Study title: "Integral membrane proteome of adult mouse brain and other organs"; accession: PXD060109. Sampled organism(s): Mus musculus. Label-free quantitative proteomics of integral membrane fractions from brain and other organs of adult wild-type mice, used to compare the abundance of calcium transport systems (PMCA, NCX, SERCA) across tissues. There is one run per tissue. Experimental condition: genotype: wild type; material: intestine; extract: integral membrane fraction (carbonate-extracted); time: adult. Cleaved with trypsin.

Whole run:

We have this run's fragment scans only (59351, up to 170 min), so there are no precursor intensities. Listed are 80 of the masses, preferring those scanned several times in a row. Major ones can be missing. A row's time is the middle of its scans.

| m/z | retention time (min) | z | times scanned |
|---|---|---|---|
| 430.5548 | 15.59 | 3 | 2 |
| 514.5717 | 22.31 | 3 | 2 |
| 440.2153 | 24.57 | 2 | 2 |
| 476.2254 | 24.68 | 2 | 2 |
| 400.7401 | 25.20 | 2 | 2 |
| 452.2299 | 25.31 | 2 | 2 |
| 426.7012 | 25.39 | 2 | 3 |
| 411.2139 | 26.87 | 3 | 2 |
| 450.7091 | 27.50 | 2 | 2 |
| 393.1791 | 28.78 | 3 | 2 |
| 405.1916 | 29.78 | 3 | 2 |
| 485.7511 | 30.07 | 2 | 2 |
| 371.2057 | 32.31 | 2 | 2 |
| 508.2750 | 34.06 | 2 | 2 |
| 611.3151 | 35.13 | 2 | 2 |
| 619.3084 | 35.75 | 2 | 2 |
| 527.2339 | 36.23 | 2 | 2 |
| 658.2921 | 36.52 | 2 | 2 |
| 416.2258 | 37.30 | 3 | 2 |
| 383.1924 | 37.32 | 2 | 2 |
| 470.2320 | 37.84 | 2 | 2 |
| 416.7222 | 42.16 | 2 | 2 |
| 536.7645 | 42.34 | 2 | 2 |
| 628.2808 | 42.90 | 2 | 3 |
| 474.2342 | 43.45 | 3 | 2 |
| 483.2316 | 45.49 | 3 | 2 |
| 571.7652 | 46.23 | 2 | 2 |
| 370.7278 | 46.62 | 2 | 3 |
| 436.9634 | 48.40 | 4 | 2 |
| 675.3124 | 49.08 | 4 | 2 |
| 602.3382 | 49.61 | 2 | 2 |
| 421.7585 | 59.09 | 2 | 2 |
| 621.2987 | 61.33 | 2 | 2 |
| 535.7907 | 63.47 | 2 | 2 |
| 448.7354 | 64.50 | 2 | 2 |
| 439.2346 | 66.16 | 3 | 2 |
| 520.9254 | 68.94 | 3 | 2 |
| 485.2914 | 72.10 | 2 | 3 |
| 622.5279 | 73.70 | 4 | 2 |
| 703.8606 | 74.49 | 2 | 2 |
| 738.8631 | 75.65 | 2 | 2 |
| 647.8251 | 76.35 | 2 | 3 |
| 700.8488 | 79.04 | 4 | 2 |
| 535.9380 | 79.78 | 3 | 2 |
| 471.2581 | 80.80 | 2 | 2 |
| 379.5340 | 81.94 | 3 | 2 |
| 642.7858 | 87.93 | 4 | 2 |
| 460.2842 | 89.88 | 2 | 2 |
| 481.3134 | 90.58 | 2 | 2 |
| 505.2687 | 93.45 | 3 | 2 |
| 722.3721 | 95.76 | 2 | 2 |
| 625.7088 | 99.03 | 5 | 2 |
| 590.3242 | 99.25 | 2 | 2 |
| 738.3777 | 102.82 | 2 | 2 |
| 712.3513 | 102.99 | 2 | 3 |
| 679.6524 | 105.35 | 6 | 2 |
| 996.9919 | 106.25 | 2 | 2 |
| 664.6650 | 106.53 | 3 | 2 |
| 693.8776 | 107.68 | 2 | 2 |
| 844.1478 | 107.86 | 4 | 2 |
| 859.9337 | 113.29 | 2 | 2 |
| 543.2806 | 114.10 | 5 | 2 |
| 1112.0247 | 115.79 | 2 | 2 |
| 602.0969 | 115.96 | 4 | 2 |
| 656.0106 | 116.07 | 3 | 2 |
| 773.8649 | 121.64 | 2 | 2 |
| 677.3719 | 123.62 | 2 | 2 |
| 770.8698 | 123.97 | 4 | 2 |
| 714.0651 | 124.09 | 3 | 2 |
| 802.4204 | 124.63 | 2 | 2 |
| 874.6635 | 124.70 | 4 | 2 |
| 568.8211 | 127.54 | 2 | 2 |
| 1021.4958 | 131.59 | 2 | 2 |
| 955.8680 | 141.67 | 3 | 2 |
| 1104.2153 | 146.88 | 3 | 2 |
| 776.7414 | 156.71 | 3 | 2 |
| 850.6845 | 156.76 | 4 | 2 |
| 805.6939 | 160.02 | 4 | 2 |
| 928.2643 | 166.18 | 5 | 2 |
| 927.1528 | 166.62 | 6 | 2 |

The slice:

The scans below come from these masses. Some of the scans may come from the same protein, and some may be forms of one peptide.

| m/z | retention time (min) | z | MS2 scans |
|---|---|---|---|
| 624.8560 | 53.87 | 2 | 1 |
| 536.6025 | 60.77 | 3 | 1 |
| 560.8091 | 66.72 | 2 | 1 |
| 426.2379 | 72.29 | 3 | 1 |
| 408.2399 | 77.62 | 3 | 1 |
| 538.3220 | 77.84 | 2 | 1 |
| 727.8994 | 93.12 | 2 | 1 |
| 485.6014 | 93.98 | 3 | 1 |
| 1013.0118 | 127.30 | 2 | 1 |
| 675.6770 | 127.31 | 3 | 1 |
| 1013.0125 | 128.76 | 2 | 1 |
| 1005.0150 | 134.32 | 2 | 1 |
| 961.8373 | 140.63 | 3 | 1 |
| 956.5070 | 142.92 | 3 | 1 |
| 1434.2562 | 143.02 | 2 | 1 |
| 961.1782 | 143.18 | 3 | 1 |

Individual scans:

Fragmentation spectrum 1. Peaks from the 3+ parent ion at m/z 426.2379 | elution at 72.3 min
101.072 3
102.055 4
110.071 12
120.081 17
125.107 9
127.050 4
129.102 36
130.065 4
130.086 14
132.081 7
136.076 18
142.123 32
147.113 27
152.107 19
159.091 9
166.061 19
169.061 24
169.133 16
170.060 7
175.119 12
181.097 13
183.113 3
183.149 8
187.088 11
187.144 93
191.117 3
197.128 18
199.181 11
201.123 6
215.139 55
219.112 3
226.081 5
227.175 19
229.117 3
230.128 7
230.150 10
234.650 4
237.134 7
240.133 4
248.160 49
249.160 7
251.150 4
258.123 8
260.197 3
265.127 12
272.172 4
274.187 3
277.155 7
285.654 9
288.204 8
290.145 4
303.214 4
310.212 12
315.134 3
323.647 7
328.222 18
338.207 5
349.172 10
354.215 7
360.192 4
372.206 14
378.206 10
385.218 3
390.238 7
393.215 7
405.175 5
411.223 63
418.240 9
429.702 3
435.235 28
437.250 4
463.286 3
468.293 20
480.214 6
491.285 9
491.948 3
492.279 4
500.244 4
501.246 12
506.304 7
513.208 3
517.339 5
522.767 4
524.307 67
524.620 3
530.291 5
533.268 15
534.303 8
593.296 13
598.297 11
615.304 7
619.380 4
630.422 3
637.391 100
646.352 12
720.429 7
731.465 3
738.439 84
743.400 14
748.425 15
Top hit: (fo)-HVLGVPLDDRK
Estimated confidence: 80%
Next best: other, 20%
Protein: Solute carrier family 2, facilitated glucose transporter member 2 (Slc2a2, P14246), if the peptide is right
Peak assignments:
ion	m/z
y1	147.113
y2	303.214
y3	418.240
y4	533.268
y5	646.352
y6	743.400
y6(2+)	372.206
b1	166.061
b2	265.127
b4	435.235
b5	534.303
y1-18	129.102
y1-17	130.086
a2	237.134
a5	506.304
imm H	110.071

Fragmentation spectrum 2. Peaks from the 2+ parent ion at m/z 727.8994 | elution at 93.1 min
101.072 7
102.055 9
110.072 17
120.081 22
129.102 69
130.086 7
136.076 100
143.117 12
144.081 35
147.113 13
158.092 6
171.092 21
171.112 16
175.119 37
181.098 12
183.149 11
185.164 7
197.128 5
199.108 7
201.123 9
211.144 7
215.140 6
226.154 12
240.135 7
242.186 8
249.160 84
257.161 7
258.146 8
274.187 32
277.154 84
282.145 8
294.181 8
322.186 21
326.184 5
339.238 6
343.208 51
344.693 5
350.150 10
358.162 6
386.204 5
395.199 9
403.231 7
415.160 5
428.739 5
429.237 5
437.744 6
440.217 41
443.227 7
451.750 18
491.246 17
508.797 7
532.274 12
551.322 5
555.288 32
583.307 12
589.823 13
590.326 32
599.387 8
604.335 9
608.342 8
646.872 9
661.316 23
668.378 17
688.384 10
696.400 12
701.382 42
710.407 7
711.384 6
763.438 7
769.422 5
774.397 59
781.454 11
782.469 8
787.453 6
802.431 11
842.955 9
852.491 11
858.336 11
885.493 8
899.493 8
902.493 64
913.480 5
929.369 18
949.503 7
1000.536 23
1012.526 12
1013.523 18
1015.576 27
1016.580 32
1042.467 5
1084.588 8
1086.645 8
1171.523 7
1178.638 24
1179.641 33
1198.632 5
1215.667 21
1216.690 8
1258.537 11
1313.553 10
Top hit: YLYIKLEEEVR
Estimated confidence: 99%
Protein: Solute carrier family 2, facilitated glucose transporter member 2 (Slc2a2, P14246)
Peak assignments:
ion	m/z
y1	175.119
y2	274.187
y3	403.231
y4	532.274
y5	661.316
y6	774.397
y7	902.493
y7(2+)	451.750
y8	1015.576
y9	1178.638
y9(2+)	589.823
b2	277.154
b3	440.217
y1-17	158.092
y2-17	257.161
y3-17	386.204
a2	249.160
EEV internal	358.162
imm E	102.055
imm Y	136.076
y8 13C	1016.580
y9 13C	1179.641
Probable co-eluting peptide: KPLPDHVSIVEPKDEILPTTPISEQK, 4+, precursor 728.40. Ions: y1 147.113, b2 226.154, b3 339.238, y4 491.246, b5 551.322, y6 701.382, y7 802.431, y9 1000.536, b11 1215.667

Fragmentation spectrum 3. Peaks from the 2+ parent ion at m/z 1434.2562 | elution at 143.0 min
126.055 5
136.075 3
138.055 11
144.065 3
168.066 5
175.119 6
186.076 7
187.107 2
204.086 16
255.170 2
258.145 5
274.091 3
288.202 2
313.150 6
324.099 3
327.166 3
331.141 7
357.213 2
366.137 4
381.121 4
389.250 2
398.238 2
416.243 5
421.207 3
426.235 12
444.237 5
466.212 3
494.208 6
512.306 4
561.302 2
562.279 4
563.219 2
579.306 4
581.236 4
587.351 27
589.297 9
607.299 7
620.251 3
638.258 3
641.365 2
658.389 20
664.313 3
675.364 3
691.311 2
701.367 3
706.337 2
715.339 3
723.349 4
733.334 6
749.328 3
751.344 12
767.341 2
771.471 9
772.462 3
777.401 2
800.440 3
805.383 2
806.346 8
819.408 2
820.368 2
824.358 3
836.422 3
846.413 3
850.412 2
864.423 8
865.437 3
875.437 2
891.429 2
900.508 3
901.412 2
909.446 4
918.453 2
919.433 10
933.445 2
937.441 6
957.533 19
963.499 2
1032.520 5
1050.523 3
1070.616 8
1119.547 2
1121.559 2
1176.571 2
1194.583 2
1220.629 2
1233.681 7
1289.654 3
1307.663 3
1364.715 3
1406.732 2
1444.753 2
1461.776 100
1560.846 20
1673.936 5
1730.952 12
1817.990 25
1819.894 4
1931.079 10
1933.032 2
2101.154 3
Top hit: SVSGLYC(cam)GLISGLVPMYIGEIAPTTLR
Estimated confidence: 99%
Protein: Solute carrier family 2, facilitated glucose transporter member 2 (Slc2a2, P14246)
Peak assignments:
ion	m/z
y1	175.119
y2	288.202
y3	389.250
y5	587.351
y6	658.389
y7	771.471
y8	900.508
y9	957.533
y10	1070.616
y11	1233.681
y12	1364.715
y13	1461.776
y14	1560.846
y15	1673.936
y16	1730.952
y17	1817.990
y18	1931.079
y20	2101.154
b2	187.107
b5	444.237
b6	607.299
b7	767.341
b8	824.358
b9	937.441
b10	1050.523
b12	1194.583
b13	1307.663
b14	1406.732
y6-17	641.365
y13-17	1444.753
b4-18	313.150
b5-18	426.235
b6-18	589.297
b7-18	749.328
b8-18	806.346
b9-18	919.433
b10-18	1032.520
b11-18	1119.547
b12-18	1176.571
b13-18	1289.654
a9	909.446
SGL internal	258.145
YC(cam) internal	324.099
C(cam)GL internal	331.141
VSGL internal	357.213
YC(cam)G internal	381.121
SGLY internal	421.207
GLYC(cam) internal	494.208
PMYIGE internal	691.311
imm Y	136.075

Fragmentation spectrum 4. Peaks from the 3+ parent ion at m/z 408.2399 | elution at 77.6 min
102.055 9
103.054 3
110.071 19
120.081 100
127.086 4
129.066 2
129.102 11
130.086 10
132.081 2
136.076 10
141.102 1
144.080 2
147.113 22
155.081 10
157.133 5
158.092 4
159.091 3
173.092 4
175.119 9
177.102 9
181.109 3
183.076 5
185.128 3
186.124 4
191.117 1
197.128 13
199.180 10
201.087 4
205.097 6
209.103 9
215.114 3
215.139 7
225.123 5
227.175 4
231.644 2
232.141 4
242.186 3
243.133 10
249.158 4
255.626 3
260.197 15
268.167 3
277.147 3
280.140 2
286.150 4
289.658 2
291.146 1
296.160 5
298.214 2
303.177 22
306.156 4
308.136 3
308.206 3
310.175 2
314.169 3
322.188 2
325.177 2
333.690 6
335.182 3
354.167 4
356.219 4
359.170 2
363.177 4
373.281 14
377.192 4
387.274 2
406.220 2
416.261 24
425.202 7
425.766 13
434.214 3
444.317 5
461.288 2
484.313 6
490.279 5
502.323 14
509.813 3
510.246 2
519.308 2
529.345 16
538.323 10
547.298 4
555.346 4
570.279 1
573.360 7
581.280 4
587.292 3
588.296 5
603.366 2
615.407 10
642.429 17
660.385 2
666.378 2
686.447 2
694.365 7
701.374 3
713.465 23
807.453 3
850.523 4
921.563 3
Top hit: FGPAHALIIAGR
Estimated confidence: 99%
Protein: Solute carrier family 2, facilitated glucose transporter member 2 (Slc2a2, P14246)
Peak assignments:
ion	m/z
y1	175.119
y2	232.141
y3	303.177
y4	416.261
y5	529.345
y6	642.429
y7	713.465
y8	850.523
y8(2+)	425.766
y9	921.563
y9(2+)	461.288
y10(2+)	509.813
y11(2+)	538.323
b2	205.097
b5	510.246
b5(2+)	255.626
b6	581.280
b6(2+)	291.146
b7	694.365
b8	807.453
y1-17	158.092
y2-17	215.114
y3-17	286.150
a2	177.102
GP-28 internal	127.086
AG internal	129.066
GP internal	155.081
AL-28 internal	157.133
AH-28 internal	181.109
AL internal	185.128
LI-28 internal	199.180
AH internal	209.103
LI internal	227.175
AHA internal	280.140
ALI internal	298.214
PAH internal	306.156
HAL internal	322.188
GPAH internal	363.177
PAHA internal	377.192
PAHAL internal	490.279
imm H	110.071
imm F	120.081

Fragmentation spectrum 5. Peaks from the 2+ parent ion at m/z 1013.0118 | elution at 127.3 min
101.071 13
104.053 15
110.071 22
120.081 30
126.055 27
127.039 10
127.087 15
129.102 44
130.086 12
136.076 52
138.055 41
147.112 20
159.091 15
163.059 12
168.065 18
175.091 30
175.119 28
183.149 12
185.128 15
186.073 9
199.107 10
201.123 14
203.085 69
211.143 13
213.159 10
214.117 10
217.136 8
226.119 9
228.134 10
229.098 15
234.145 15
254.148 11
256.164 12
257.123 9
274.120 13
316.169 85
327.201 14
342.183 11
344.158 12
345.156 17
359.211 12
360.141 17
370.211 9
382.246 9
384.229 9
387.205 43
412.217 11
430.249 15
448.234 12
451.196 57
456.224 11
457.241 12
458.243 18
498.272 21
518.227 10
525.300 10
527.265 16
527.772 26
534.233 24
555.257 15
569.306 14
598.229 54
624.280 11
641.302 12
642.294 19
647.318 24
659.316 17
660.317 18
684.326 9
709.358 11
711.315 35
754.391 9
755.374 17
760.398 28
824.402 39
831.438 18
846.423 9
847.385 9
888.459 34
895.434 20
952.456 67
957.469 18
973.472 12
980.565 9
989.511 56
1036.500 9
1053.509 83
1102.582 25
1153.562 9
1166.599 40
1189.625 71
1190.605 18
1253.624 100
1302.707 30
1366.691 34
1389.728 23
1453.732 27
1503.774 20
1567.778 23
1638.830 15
Top hit: AMLAANSLSLTGALLM(ox)GC(cam)SK
Estimated confidence: 99%
Protein: Solute carrier family 2, facilitated glucose transporter member 2 (Slc2a2, P14246)
Peak assignments:
ion	m/z
y1	147.112
y2	234.145
y4	451.196
y5	598.229
y6	711.315
y7	824.402
y8	895.434
y9	952.456
y10	1053.509
y11	1166.599
y12	1253.624
y13	1366.691
y14	1453.732
y15	1567.778
y16	1638.830
b2	203.085
b3	316.169
b4	387.205
b5	458.243
b7	659.316
y1-18	129.102
y1-17	130.086
y5-64	534.233
y6-64	647.318
y7-64	760.398
y8-64	831.438
y9-64	888.459
y10-64	989.511
y12-64	1189.625
y13-64	1302.707
y15-64	1503.774
y17-18(2+)	846.423
b6-17	555.257
b7-18	641.302
b7-17	642.294
b8-18	754.391
b8-17	755.374
a2	175.091
a4	359.211
a5	430.249
LA internal	185.128
SL internal	201.123
LAA internal	256.164
AAN internal	257.123
AANS internal	344.158
LAAN internal	370.211
imm M	104.053

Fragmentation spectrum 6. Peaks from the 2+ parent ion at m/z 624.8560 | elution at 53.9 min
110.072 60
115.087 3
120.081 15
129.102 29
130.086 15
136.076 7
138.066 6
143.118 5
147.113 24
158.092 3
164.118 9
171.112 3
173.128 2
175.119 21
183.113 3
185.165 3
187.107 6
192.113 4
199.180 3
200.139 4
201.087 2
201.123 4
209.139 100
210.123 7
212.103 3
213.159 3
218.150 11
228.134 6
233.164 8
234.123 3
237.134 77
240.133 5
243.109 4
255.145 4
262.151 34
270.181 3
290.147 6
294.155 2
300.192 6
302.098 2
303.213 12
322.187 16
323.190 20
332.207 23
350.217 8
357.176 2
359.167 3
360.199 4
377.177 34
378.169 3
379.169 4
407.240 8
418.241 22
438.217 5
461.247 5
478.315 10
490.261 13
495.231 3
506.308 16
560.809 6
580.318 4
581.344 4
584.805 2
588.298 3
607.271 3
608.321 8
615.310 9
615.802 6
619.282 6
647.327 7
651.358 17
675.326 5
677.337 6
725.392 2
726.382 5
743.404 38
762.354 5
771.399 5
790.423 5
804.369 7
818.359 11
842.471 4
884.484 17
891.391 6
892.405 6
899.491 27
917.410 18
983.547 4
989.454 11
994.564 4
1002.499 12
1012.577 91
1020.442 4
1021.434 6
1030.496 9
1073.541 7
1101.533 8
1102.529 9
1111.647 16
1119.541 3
Top hit: HVLGVPLDDRK
Estimated confidence: 99%
Protein: Solute carrier family 2, facilitated glucose transporter member 2 (Slc2a2, P14246)
Peak assignments:
ion	m/z
y1	147.113
y2	303.213
y3	418.241
y6	743.404
y7	842.471
y8	899.491
y9	1012.577
y10	1111.647
b2	237.134
b3	350.217
b4	407.240
b5	506.308
y1-18	129.102
y1-17	130.086
y6-18	725.392
y6-17	726.382
y9-18	994.564
b3-18	332.207
a2	209.139
a5	478.315
LG-28 internal	143.118
LG internal	171.112
VL-28 internal	185.165
VL internal	213.159
VLG internal	270.181
imm H	110.072
Probable co-eluting peptide: LFGQESGPSAEK, 2+, precursor 625.31. Ions: y6 588.298, y7 675.326, y8 804.369, y10 989.454

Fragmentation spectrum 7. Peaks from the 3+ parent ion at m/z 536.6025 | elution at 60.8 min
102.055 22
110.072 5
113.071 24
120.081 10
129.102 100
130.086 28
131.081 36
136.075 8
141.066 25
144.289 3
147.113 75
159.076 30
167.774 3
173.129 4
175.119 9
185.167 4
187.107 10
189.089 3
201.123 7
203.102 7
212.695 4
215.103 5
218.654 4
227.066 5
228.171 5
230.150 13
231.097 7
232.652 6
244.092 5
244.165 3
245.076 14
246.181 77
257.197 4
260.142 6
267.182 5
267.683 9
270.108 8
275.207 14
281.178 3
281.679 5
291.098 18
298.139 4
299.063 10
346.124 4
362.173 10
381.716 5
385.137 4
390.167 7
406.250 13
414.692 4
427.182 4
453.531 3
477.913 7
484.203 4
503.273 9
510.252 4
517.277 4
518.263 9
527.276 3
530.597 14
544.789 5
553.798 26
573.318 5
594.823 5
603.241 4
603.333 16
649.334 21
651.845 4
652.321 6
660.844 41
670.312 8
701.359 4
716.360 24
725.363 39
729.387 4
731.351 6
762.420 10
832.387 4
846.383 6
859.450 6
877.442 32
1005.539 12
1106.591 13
Top hit: GTEDVTKDINEMKK
Estimated confidence: 99%
Protein: Solute carrier family 2, facilitated glucose transporter member 2 (Slc2a2, P14246)
Peak assignments:
ion	m/z
y1	147.113
y2	275.207
y3	406.250
y5	649.334
y6	762.420
y6(2+)	381.716
y7	877.442
y8	1005.539
y8(2+)	503.273
y9	1106.591
y9(2+)	553.798
y10(2+)	603.333
y11(2+)	660.844
y12(2+)	725.363
b2	159.076
b7	731.351
b8	846.383
y1-18	129.102
y1-17	130.086
y2-18	257.197
y4-18	517.277
y4-17	518.263
y9-18(2+)	544.789
y10-17(2+)	594.823
y11-18(2+)	651.845
y12-18(2+)	716.360
b2-18	141.066
b3-18	270.108
b4-18	385.137
b5-18	484.203
b8-18(2+)	414.692
a2	131.081
precursor-18(3+)	530.597
VT-28 internal	173.129
DV-28 internal	187.107
VT internal	201.123
TE-28 internal	203.102
DV internal	215.103
ED-18 internal	227.066
TK internal	230.150
TE internal	231.097
NE internal	244.092
ED internal	245.076
MK internal	260.142
TED internal	346.124
imm E	102.055

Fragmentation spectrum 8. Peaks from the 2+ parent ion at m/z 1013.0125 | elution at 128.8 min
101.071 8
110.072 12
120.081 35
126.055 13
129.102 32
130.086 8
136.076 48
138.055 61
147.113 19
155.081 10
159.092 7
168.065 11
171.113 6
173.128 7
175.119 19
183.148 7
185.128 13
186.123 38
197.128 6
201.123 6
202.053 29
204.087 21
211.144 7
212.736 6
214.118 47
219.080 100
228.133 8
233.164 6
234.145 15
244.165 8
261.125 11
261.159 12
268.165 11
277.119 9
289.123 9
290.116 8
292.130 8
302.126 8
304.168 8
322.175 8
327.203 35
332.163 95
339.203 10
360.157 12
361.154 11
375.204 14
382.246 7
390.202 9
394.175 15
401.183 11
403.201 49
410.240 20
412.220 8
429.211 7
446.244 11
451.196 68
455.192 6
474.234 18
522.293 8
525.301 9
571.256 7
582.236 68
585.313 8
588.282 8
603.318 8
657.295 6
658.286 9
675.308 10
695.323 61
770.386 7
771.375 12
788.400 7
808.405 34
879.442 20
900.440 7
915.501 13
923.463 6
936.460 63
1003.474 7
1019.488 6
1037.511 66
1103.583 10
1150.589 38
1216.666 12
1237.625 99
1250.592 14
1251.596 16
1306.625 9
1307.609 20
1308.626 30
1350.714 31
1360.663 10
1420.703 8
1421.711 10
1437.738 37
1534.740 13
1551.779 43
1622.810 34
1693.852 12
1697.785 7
Same precursor as scan 5. A modification may sit on another residue here, which would move the fragments between the two sites. Recurring here: scan 5's y1, y2 and y4.
Top hit: AM(ox)LAANSLSLTGALLMGC(cam)SK
Estimated confidence: 99%
Protein: Solute carrier family 2, facilitated glucose transporter member 2 (Slc2a2, P14246)
Peak assignments:
ion	m/z
y1	147.113
y2	234.145
y3	394.175
y4	451.196
y5	582.236
y6	695.323
y7	808.405
y8	879.442
y9	936.460
y10	1037.511
y11	1150.589
y12	1237.625
y13	1350.714
y14	1437.738
y15	1551.779
y16	1622.810
y17	1693.852
b2	219.080
b3	332.163
b4	403.201
b5	474.234
b6	588.282
b7	675.308
b8	788.400
y1-18	129.102
y1-17	130.086
y10-18	1019.488
y14-17	1420.703
y15-17	1534.740
b2-64	155.081
b3-64	268.165
b4-64	339.203
b5-64	410.240
b6-17	571.256
b7-18	657.295
b7-17	658.286
b8-18	770.386
b8-17	771.375
a3	304.168
a4	375.204
a5	446.244
SL-28 internal	173.128
LA internal	185.128
SL internal	201.123
M(ox)L internal	261.125
y14-17 13C	1421.711

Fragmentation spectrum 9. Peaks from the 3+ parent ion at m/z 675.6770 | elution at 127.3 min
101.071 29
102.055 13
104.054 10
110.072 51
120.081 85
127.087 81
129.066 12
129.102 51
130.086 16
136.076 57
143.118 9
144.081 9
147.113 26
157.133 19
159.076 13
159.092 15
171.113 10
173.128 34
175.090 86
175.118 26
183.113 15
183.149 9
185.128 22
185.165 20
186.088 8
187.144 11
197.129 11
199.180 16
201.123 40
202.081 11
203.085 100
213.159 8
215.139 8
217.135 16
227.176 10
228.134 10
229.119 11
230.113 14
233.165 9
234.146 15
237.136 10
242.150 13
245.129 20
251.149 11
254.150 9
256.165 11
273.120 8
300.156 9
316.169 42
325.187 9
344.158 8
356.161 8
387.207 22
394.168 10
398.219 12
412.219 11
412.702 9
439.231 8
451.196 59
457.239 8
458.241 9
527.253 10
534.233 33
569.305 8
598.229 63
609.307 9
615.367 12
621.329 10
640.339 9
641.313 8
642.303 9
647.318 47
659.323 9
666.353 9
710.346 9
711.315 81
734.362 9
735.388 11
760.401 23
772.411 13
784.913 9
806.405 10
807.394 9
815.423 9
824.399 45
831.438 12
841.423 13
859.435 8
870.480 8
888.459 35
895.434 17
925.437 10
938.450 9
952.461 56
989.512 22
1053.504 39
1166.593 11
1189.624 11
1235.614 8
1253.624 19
Same neutral mass as scan 5, in a different charge state and at about the same time. The peaks in common include that scan's y5, y6, y7, y8, y9, y10, y11 and y12.
Top hit: AMLAANSLSLTGALLM(ox)GC(cam)SK
Estimated confidence: 99%
Protein: Solute carrier family 2, facilitated glucose transporter member 2 (Slc2a2, P14246)
Peak assignments:
ion	m/z
y1	147.113
y2	234.146
y3	394.168
y4	451.196
y5	598.229
y6	711.315
y6(2+)	356.161
y7	824.399
y7(2+)	412.702
y8	895.434
y9	952.461
y10	1053.504
y10(2+)	527.253
y11	1166.593
y12	1253.624
b2	203.085
b3	316.169
b4	387.207
b5	458.241
b7	659.323
b8	772.411
b9	859.435
y1-18	129.102
y1-17	130.086
y5-64	534.233
y6-64	647.318
y7-64	760.401
y9-64	888.459
y10-64	989.512
y12-64	1189.624
y12-18	1235.614
b7-18	641.313
b9-18	841.423
a2	175.090
a9	831.438
GA-28 internal	101.071
GA internal	129.066
LA-28 internal	157.133
TG internal	159.076
SL-28 internal	173.128
SL-18 internal	183.113
LA internal	185.128
AN internal	186.088
LT-28 internal	187.144
LT-18 internal	197.129
LL-28 internal	199.180
SL internal	201.123
NS internal	202.081
LT internal	215.139
ML-28 internal	217.135
LL internal	227.176
TGA internal	230.113
GAL internal	242.150
ML internal	245.129
LAA internal	256.165
ANS internal	273.120
AANS internal	344.158
imm M	104.054

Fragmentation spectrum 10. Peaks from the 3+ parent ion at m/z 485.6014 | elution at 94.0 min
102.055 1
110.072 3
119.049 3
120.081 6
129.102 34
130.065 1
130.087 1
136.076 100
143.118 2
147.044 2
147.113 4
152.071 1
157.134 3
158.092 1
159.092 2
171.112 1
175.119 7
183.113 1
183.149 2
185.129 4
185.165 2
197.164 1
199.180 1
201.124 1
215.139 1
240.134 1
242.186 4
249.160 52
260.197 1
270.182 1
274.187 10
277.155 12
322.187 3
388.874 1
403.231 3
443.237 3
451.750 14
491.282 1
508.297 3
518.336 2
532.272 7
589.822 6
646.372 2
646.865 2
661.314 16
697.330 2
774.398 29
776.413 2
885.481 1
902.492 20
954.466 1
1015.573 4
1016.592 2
The same neutral mass as scan 2, in a different charge state. The peaks in common include that scan's y3, y4, y5, y6, y7, y7(2+), y8 and y9(2+).
Top hit: YLYIKLEEEVR
Estimated confidence: 99%
Protein: Solute carrier family 2, facilitated glucose transporter member 2 (Slc2a2, P14246)
Peak assignments:
ion	m/z
y1	175.119
y2	274.187
y3	403.231
y4	532.272
y5	661.314
y6	774.398
y7	902.492
y7(2+)	451.750
y8	1015.573
y8(2+)	508.297
y9(2+)	589.822
y10(2+)	646.372
b2	277.155
y1-17	158.092
y7-17(2+)	443.237
a2	249.160
IK internal	242.186
LYIK internal	518.336
imm E	102.055
imm Y	136.076

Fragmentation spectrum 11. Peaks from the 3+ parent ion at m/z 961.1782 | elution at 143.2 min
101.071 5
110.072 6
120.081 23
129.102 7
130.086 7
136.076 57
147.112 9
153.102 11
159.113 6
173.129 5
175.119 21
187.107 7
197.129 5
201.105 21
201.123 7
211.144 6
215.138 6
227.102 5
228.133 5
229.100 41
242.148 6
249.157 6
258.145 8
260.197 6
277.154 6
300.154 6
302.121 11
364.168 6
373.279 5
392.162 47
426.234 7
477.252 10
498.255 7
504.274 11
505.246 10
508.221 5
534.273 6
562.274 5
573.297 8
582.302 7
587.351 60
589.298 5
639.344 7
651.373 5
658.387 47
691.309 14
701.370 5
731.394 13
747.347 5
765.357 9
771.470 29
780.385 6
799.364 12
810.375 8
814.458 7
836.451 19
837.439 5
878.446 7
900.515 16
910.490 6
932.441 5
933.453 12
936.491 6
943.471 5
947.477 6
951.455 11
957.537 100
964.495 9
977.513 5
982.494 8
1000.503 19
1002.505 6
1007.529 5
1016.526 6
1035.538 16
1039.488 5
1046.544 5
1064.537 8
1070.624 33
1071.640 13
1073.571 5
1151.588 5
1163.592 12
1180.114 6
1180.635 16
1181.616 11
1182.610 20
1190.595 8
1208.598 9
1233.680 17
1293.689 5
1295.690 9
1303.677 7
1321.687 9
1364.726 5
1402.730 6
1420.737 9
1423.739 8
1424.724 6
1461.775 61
Compared with scan 3, this peptide measures about 14.01 Da heavier. Shared peaks include that scan's y6, y7, y8, y9, y10, y11, y12 and y13. Shifted by that mass: scan 3's b9 to 951.455, b10 to 1064.537, b12 to 1208.598, b13 to 1321.687, b14 to 1420.737.
Top hit: SVSGLYC(pam)GLISGLVPMYIGEIAPTTLR
Estimated confidence: 70%
Next best: other, 30%
Protein: Solute carrier family 2, facilitated glucose transporter member 2 (Slc2a2, P14246), if the peptide is right
Peak assignments:
ion	m/z
y1	175.119
y5	587.351
y6	658.387
y7	771.470
y8	900.515
y9	957.537
y10	1070.624
y11	1233.680
y12	1364.726
y13	1461.775
y13(2+)	731.394
b2	187.107
b9	951.455
b10	1064.537
b11	1151.588
b12	1208.598
b13	1321.687
b14	1420.737
y24-18(2+)	1295.690
b5-18	426.234
b6-18	589.298
b9-18	933.453
b10-18	1046.544
b12-18	1190.595
b13-18	1303.677
b14-18	1402.730
a2	159.113
a13	1293.689
IS-28 internal	173.129
VP internal	197.129
PM-28 internal	201.105
IS internal	201.123
TL internal	215.138
PM internal	229.100
LY-28 internal	249.157
SGL internal	258.145
LY internal	277.154
IGE internal	300.154
PMY internal	392.162
PMYI internal	505.246
GLYC(pam) internal	508.221
PMYIGE internal	691.309
imm Y	136.076

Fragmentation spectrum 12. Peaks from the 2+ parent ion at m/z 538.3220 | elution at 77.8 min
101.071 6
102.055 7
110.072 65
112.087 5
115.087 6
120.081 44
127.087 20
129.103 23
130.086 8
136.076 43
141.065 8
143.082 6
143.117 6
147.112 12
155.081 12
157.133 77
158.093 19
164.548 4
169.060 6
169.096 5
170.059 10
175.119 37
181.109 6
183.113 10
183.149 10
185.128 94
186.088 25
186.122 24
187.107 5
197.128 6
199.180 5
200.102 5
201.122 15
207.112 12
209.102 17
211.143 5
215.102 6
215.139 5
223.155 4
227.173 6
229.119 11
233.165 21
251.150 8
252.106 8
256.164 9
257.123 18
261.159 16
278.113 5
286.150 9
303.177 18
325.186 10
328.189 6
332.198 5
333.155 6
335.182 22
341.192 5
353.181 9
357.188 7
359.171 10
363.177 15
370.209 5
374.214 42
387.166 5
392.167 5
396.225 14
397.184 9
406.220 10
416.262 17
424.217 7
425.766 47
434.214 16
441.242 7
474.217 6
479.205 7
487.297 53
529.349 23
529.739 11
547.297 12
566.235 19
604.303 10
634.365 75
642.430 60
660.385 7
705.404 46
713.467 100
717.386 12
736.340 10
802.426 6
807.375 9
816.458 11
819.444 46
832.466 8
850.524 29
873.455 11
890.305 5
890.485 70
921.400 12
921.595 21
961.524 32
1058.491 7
Compared with scan 4, this peptide measures about 147.07 Da lighter. The peaks in common include that scan's y1, y3, y4, y5, y6, y7, y8 and y8(2+). Shifted by that mass: that scan's b5 to 363.177 (b4 here), b6 to 434.214 (b5 here), b7 to 547.297 (b6 here), b8 to 660.385 (b7 here).
Top hit: GPAHALIIAGR
Estimated confidence: 99%
Protein: Solute carrier family 2, facilitated glucose transporter member 2 (Slc2a2, P14246)
Peak assignments:
ion	m/z
y1	175.119
y3	303.177
y4	416.262
y5	529.349
y6	642.430
y7	713.467
y8	850.524
y8(2+)	425.766
b2	155.081
b4	363.177
b5	434.214
b6	547.297
b7	660.385
y1-17	158.093
y3-17	286.150
a2	127.087
a4	335.182
a5	406.220
imm H	110.072
imm R-17	112.087

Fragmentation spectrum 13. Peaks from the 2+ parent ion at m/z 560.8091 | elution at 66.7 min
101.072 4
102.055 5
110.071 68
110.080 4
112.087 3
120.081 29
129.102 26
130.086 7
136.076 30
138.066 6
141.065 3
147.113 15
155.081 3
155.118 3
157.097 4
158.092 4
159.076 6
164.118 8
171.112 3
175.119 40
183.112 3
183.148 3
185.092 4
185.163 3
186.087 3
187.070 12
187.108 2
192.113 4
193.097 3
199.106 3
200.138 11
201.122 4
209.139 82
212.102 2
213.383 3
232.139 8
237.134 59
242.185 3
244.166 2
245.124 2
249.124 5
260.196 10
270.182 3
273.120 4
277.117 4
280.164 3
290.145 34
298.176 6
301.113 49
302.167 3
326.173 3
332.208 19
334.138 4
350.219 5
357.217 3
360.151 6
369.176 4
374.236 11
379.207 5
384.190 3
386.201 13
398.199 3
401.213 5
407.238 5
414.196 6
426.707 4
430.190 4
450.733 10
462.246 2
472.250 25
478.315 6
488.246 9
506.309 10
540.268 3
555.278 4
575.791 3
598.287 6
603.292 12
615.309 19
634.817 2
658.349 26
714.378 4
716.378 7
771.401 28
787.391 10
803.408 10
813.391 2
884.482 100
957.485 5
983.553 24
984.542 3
Compared with scan 6, the neutral mass is about 128.09 Da lighter. Shared peaks include that scan's b2, b3, b4 and b5. Moved by the same mass: scan 6's y2 to 175.119 (y1 here), y3 to 290.145 (y2 here), y6 to 615.309 (y5 here), y7 to 714.378 (y6 here), y8 to 771.401 (y7 here).
Top hit: HVLGVPLDDR
Estimated confidence: 99%
Protein: Solute carrier family 2, facilitated glucose transporter member 2 (Slc2a2, P14246)
Peak assignments:
ion	m/z
y1	175.119
y2	290.145
y5	615.309
y6	714.378
y7	771.401
y7(2+)	386.201
y8	884.482
y9	983.553
b2	237.134
b3	350.219
b4	407.238
b5	506.309
y1-17	158.092
y2-17	273.120
y5-17	598.287
b3-18	332.208
a2	209.139
a5	478.315
GV-28 internal	129.102
GV internal	157.097
LG internal	171.112
VLG internal	270.182
PLD internal	326.173
imm H	110.071
imm R-17	112.087

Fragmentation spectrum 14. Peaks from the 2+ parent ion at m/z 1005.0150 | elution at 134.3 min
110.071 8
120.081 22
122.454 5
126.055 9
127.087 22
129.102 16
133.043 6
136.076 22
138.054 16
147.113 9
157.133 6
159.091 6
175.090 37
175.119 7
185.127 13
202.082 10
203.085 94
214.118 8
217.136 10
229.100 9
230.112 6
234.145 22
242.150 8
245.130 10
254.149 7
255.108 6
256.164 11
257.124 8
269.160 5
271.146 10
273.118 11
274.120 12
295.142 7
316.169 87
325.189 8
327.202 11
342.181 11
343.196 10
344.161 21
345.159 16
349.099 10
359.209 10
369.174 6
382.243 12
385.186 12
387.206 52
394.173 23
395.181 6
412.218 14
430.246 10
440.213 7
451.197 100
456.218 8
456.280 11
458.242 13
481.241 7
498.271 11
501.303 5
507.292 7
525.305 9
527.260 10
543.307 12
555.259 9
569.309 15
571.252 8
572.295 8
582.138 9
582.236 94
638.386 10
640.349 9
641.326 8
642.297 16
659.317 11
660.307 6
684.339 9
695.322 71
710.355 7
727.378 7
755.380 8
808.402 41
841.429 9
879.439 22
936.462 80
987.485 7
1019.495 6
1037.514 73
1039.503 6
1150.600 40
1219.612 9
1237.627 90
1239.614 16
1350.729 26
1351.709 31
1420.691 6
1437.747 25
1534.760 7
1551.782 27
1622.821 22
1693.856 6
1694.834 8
Compared with scan 5, the neutral mass is about 15.99 Da lighter. Recurring here: that scan's b2, b3, b4, b5, b7, y1, y2 and y4. Moved by the same mass: scan 5's y5 to 582.236, y6 to 695.322, y7 to 808.402, y8 to 879.439, y9 to 936.462.
Top hit: AMLAANSLSLTGALLMGC(cam)SK
Estimated confidence: 99%
Protein: Solute carrier family 2, facilitated glucose transporter member 2 (Slc2a2, P14246)
Peak assignments:
ion	m/z
y1	147.113
y2	234.145
y3	394.173
y4	451.197
y5	582.236
y6	695.322
y7	808.402
y8	879.439
y9	936.462
y10	1037.514
y11	1150.600
y12	1237.627
y14	1437.747
y15	1551.782
y16	1622.821
y17	1693.856
b2	203.085
b3	316.169
b4	387.206
b5	458.242
b7	659.317
y1-18	129.102
y10-18	1019.495
y12-18	1219.612
y15-17	1534.760
b6-17	555.259
b7-17	642.297
b8-17	755.380
b9-18	841.429
a2	175.090
a4	359.209
a5	430.246
LA-28 internal	157.133
LA internal	185.127
NS internal	202.082
ML-28 internal	217.136
TGA internal	230.112
GAL internal	242.150
ML internal	245.130
ANS-18 internal	255.108
LAA internal	256.164
AAN internal	257.124
ANS internal	273.118
LTGA internal	343.196
MGC(cam) internal	349.099
imm C(cam)	133.043

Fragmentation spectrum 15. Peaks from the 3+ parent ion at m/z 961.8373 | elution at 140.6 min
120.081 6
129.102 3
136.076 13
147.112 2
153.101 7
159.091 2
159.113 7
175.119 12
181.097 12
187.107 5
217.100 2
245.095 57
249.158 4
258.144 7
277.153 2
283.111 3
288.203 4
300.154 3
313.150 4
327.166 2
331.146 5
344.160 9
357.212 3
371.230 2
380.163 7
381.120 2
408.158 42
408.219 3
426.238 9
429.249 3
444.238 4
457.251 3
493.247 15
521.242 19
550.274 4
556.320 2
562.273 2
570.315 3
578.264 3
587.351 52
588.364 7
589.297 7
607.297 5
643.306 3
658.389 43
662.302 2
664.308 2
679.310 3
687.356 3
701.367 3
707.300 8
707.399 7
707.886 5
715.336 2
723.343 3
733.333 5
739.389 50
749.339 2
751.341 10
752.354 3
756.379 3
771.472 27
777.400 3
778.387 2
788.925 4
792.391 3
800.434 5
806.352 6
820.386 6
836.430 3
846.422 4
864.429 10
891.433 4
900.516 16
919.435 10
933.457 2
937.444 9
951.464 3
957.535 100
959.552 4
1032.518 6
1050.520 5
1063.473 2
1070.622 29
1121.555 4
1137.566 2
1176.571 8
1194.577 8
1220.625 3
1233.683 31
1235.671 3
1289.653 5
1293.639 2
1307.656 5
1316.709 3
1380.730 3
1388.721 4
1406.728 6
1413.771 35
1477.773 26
Relative to scan 3, this peptide measures about 15.99 Da heavier. The peaks in common include scan 3's y2, y5, y6, y7, y8, y9, y10 and y11. Moved by the same mass: scan 3's y12 to 1380.730, y13 to 1477.773.
Top hit: SVSGLYC(cam)GLISGLVPM(ox)YIGEIAPTTLR
Estimated confidence: 99%
Protein: Solute carrier family 2, facilitated glucose transporter member 2 (Slc2a2, P14246)
Peak assignments:
ion	m/z
y1	175.119
y2	288.203
y5	587.351
y6	658.389
y7	771.472
y8	900.516
y9	957.535
y10	1070.622
y11	1233.683
y12	1380.730
y13	1477.773
y13(2+)	739.389
y14(2+)	788.925
y22(2+)	1220.625
b2	187.107
b5	444.238
b9	937.444
b10	1050.520
b11	1137.566
b12	1194.577
b13	1307.656
b14	1406.728
y13-64	1413.771
b4-18	313.150
b5-18	426.238
b6-18	589.297
b8-18	806.352
b9-18	919.435
b10-18	1032.518
b12-18	1176.571
b13-18	1289.653
b14-18	1388.721
a2	159.113
PM(ox)-28 internal	217.100
PM(ox) internal	245.095
LY-28 internal	249.158
SGL internal	258.144
LY internal	277.153
IGE internal	300.154
C(cam)GL internal	331.146
VSGL internal	357.212
GLIS internal	371.230
YC(cam)G internal	381.120
PM(ox)Y internal	408.158
LVPM(ox) internal	457.251
PM(ox)YI internal	521.242
PM(ox)YIG internal	578.264
imm Y	136.076

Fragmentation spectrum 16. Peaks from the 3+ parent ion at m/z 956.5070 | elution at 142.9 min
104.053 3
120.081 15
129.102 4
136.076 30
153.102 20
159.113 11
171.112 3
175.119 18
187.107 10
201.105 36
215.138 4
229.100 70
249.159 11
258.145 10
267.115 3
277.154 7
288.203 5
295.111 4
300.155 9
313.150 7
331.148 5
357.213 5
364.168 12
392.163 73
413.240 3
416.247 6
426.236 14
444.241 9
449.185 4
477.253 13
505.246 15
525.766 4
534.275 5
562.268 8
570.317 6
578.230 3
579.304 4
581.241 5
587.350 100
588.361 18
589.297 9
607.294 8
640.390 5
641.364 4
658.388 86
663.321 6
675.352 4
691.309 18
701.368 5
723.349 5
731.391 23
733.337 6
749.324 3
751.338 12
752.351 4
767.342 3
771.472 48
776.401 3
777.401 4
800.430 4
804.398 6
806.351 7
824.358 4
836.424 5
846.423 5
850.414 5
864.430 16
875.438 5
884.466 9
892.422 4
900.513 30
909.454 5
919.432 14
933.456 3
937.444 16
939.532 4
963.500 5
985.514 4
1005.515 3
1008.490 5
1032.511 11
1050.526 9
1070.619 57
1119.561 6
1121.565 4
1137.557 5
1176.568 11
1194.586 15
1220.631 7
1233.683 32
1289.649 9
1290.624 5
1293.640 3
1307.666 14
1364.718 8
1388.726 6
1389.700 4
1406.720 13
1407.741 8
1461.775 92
The same neutral mass as scan 3, at another charge and at about the same time. The peaks in common include that scan's y5, y6, y7, y8, y10, y11, y12 and y13.
Top hit: SVSGLYC(cam)GLISGLVPMYIGEIAPTTLR
Estimated confidence: 99%
Protein: Solute carrier family 2, facilitated glucose transporter member 2 (Slc2a2, P14246)
Peak assignments:
ion	m/z
y1	175.119
y2	288.203
y5	587.350
y6	658.388
y7	771.472
y8	900.513
y10	1070.619
y11	1233.683
y12	1364.718
y13	1461.775
y13(2+)	731.391
b2	187.107
b5	444.241
b7	767.342
b8	824.358
b9	937.444
b10	1050.526
b11	1137.557
b12	1194.586
b13	1307.666
b14	1406.720
y6-17	641.364
y9-18	939.532
b4-18	313.150
b5-18	426.236
b6-18	589.297
b7-18	749.324
b8-18	806.351
b9-18	919.432
b10-18	1032.511
b12-18	1176.568
b13-18	1289.649
b14-18	1388.726
a2	159.113
a5	416.247
a9	909.454
GL internal	171.112
PM-28 internal	201.105
TL internal	215.138
PM internal	229.100
LY-28 internal	249.159
SGL internal	258.145
MY-28 internal	267.115
LY internal	277.154
MY internal	295.111
IGE internal	300.155
VSGL internal	357.213
PMY internal	392.163
IGEI internal	413.240
PMYI internal	505.246
PMYIG internal	562.268
PMYIGE internal	691.309
imm M	104.053
imm Y	136.076

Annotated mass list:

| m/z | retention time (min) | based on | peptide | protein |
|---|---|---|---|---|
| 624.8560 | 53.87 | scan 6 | HVLGVPLDDRK | Slc2a2 |
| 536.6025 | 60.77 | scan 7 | GTEDVTKDINEMKK | Slc2a2 |
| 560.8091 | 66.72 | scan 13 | HVLGVPLDDR | Slc2a2 |
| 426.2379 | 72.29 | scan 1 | (fo)-HVLGVPLDDRK (uncertain) | Slc2a2, if the peptide is right |
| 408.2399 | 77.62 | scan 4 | FGPAHALIIAGR | Slc2a2 |
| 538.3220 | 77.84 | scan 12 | GPAHALIIAGR | Slc2a2 |
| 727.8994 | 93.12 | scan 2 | YLYIKLEEEVR | Slc2a2 |
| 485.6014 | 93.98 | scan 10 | YLYIKLEEEVR | Slc2a2 |
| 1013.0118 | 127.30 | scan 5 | AMLAANSLSLTGALLM(ox)GC(cam)SK | Slc2a2 |
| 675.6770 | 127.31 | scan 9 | AMLAANSLSLTGALLM(ox)GC(cam)SK | Slc2a2 |
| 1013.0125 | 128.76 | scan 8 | AM(ox)LAANSLSLTGALLMGC(cam)SK | Slc2a2 |
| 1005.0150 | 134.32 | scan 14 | AMLAANSLSLTGALLMGC(cam)SK | Slc2a2 |
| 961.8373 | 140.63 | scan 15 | SVSGLYC(cam)GLISGLVPM(ox)YIGEIAPTTLR | Slc2a2 |
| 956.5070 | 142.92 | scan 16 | SVSGLYC(cam)GLISGLVPMYIGEIAPTTLR | Slc2a2 |
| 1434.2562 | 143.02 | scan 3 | SVSGLYC(cam)GLISGLVPMYIGEIAPTTLR | Slc2a2 |
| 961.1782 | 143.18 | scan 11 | SVSGLYC(pam)GLISGLVPMYIGEIAPTTLR (uncertain) | Slc2a2, if the peptide is right |

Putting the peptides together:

- Scans 2, 3, 4, 5, 6, 7, 8, 9, 10, 12, 13, 14, 15 and 16: 8 peptides of Solute carrier family 2, facilitated glucose transporter member 2 (Slc2a2, P14246). These scans cover residues 44-54, 126-184, 244-254 and 264-277 of its 523 residues. Scans 1 and 11 may belong here too.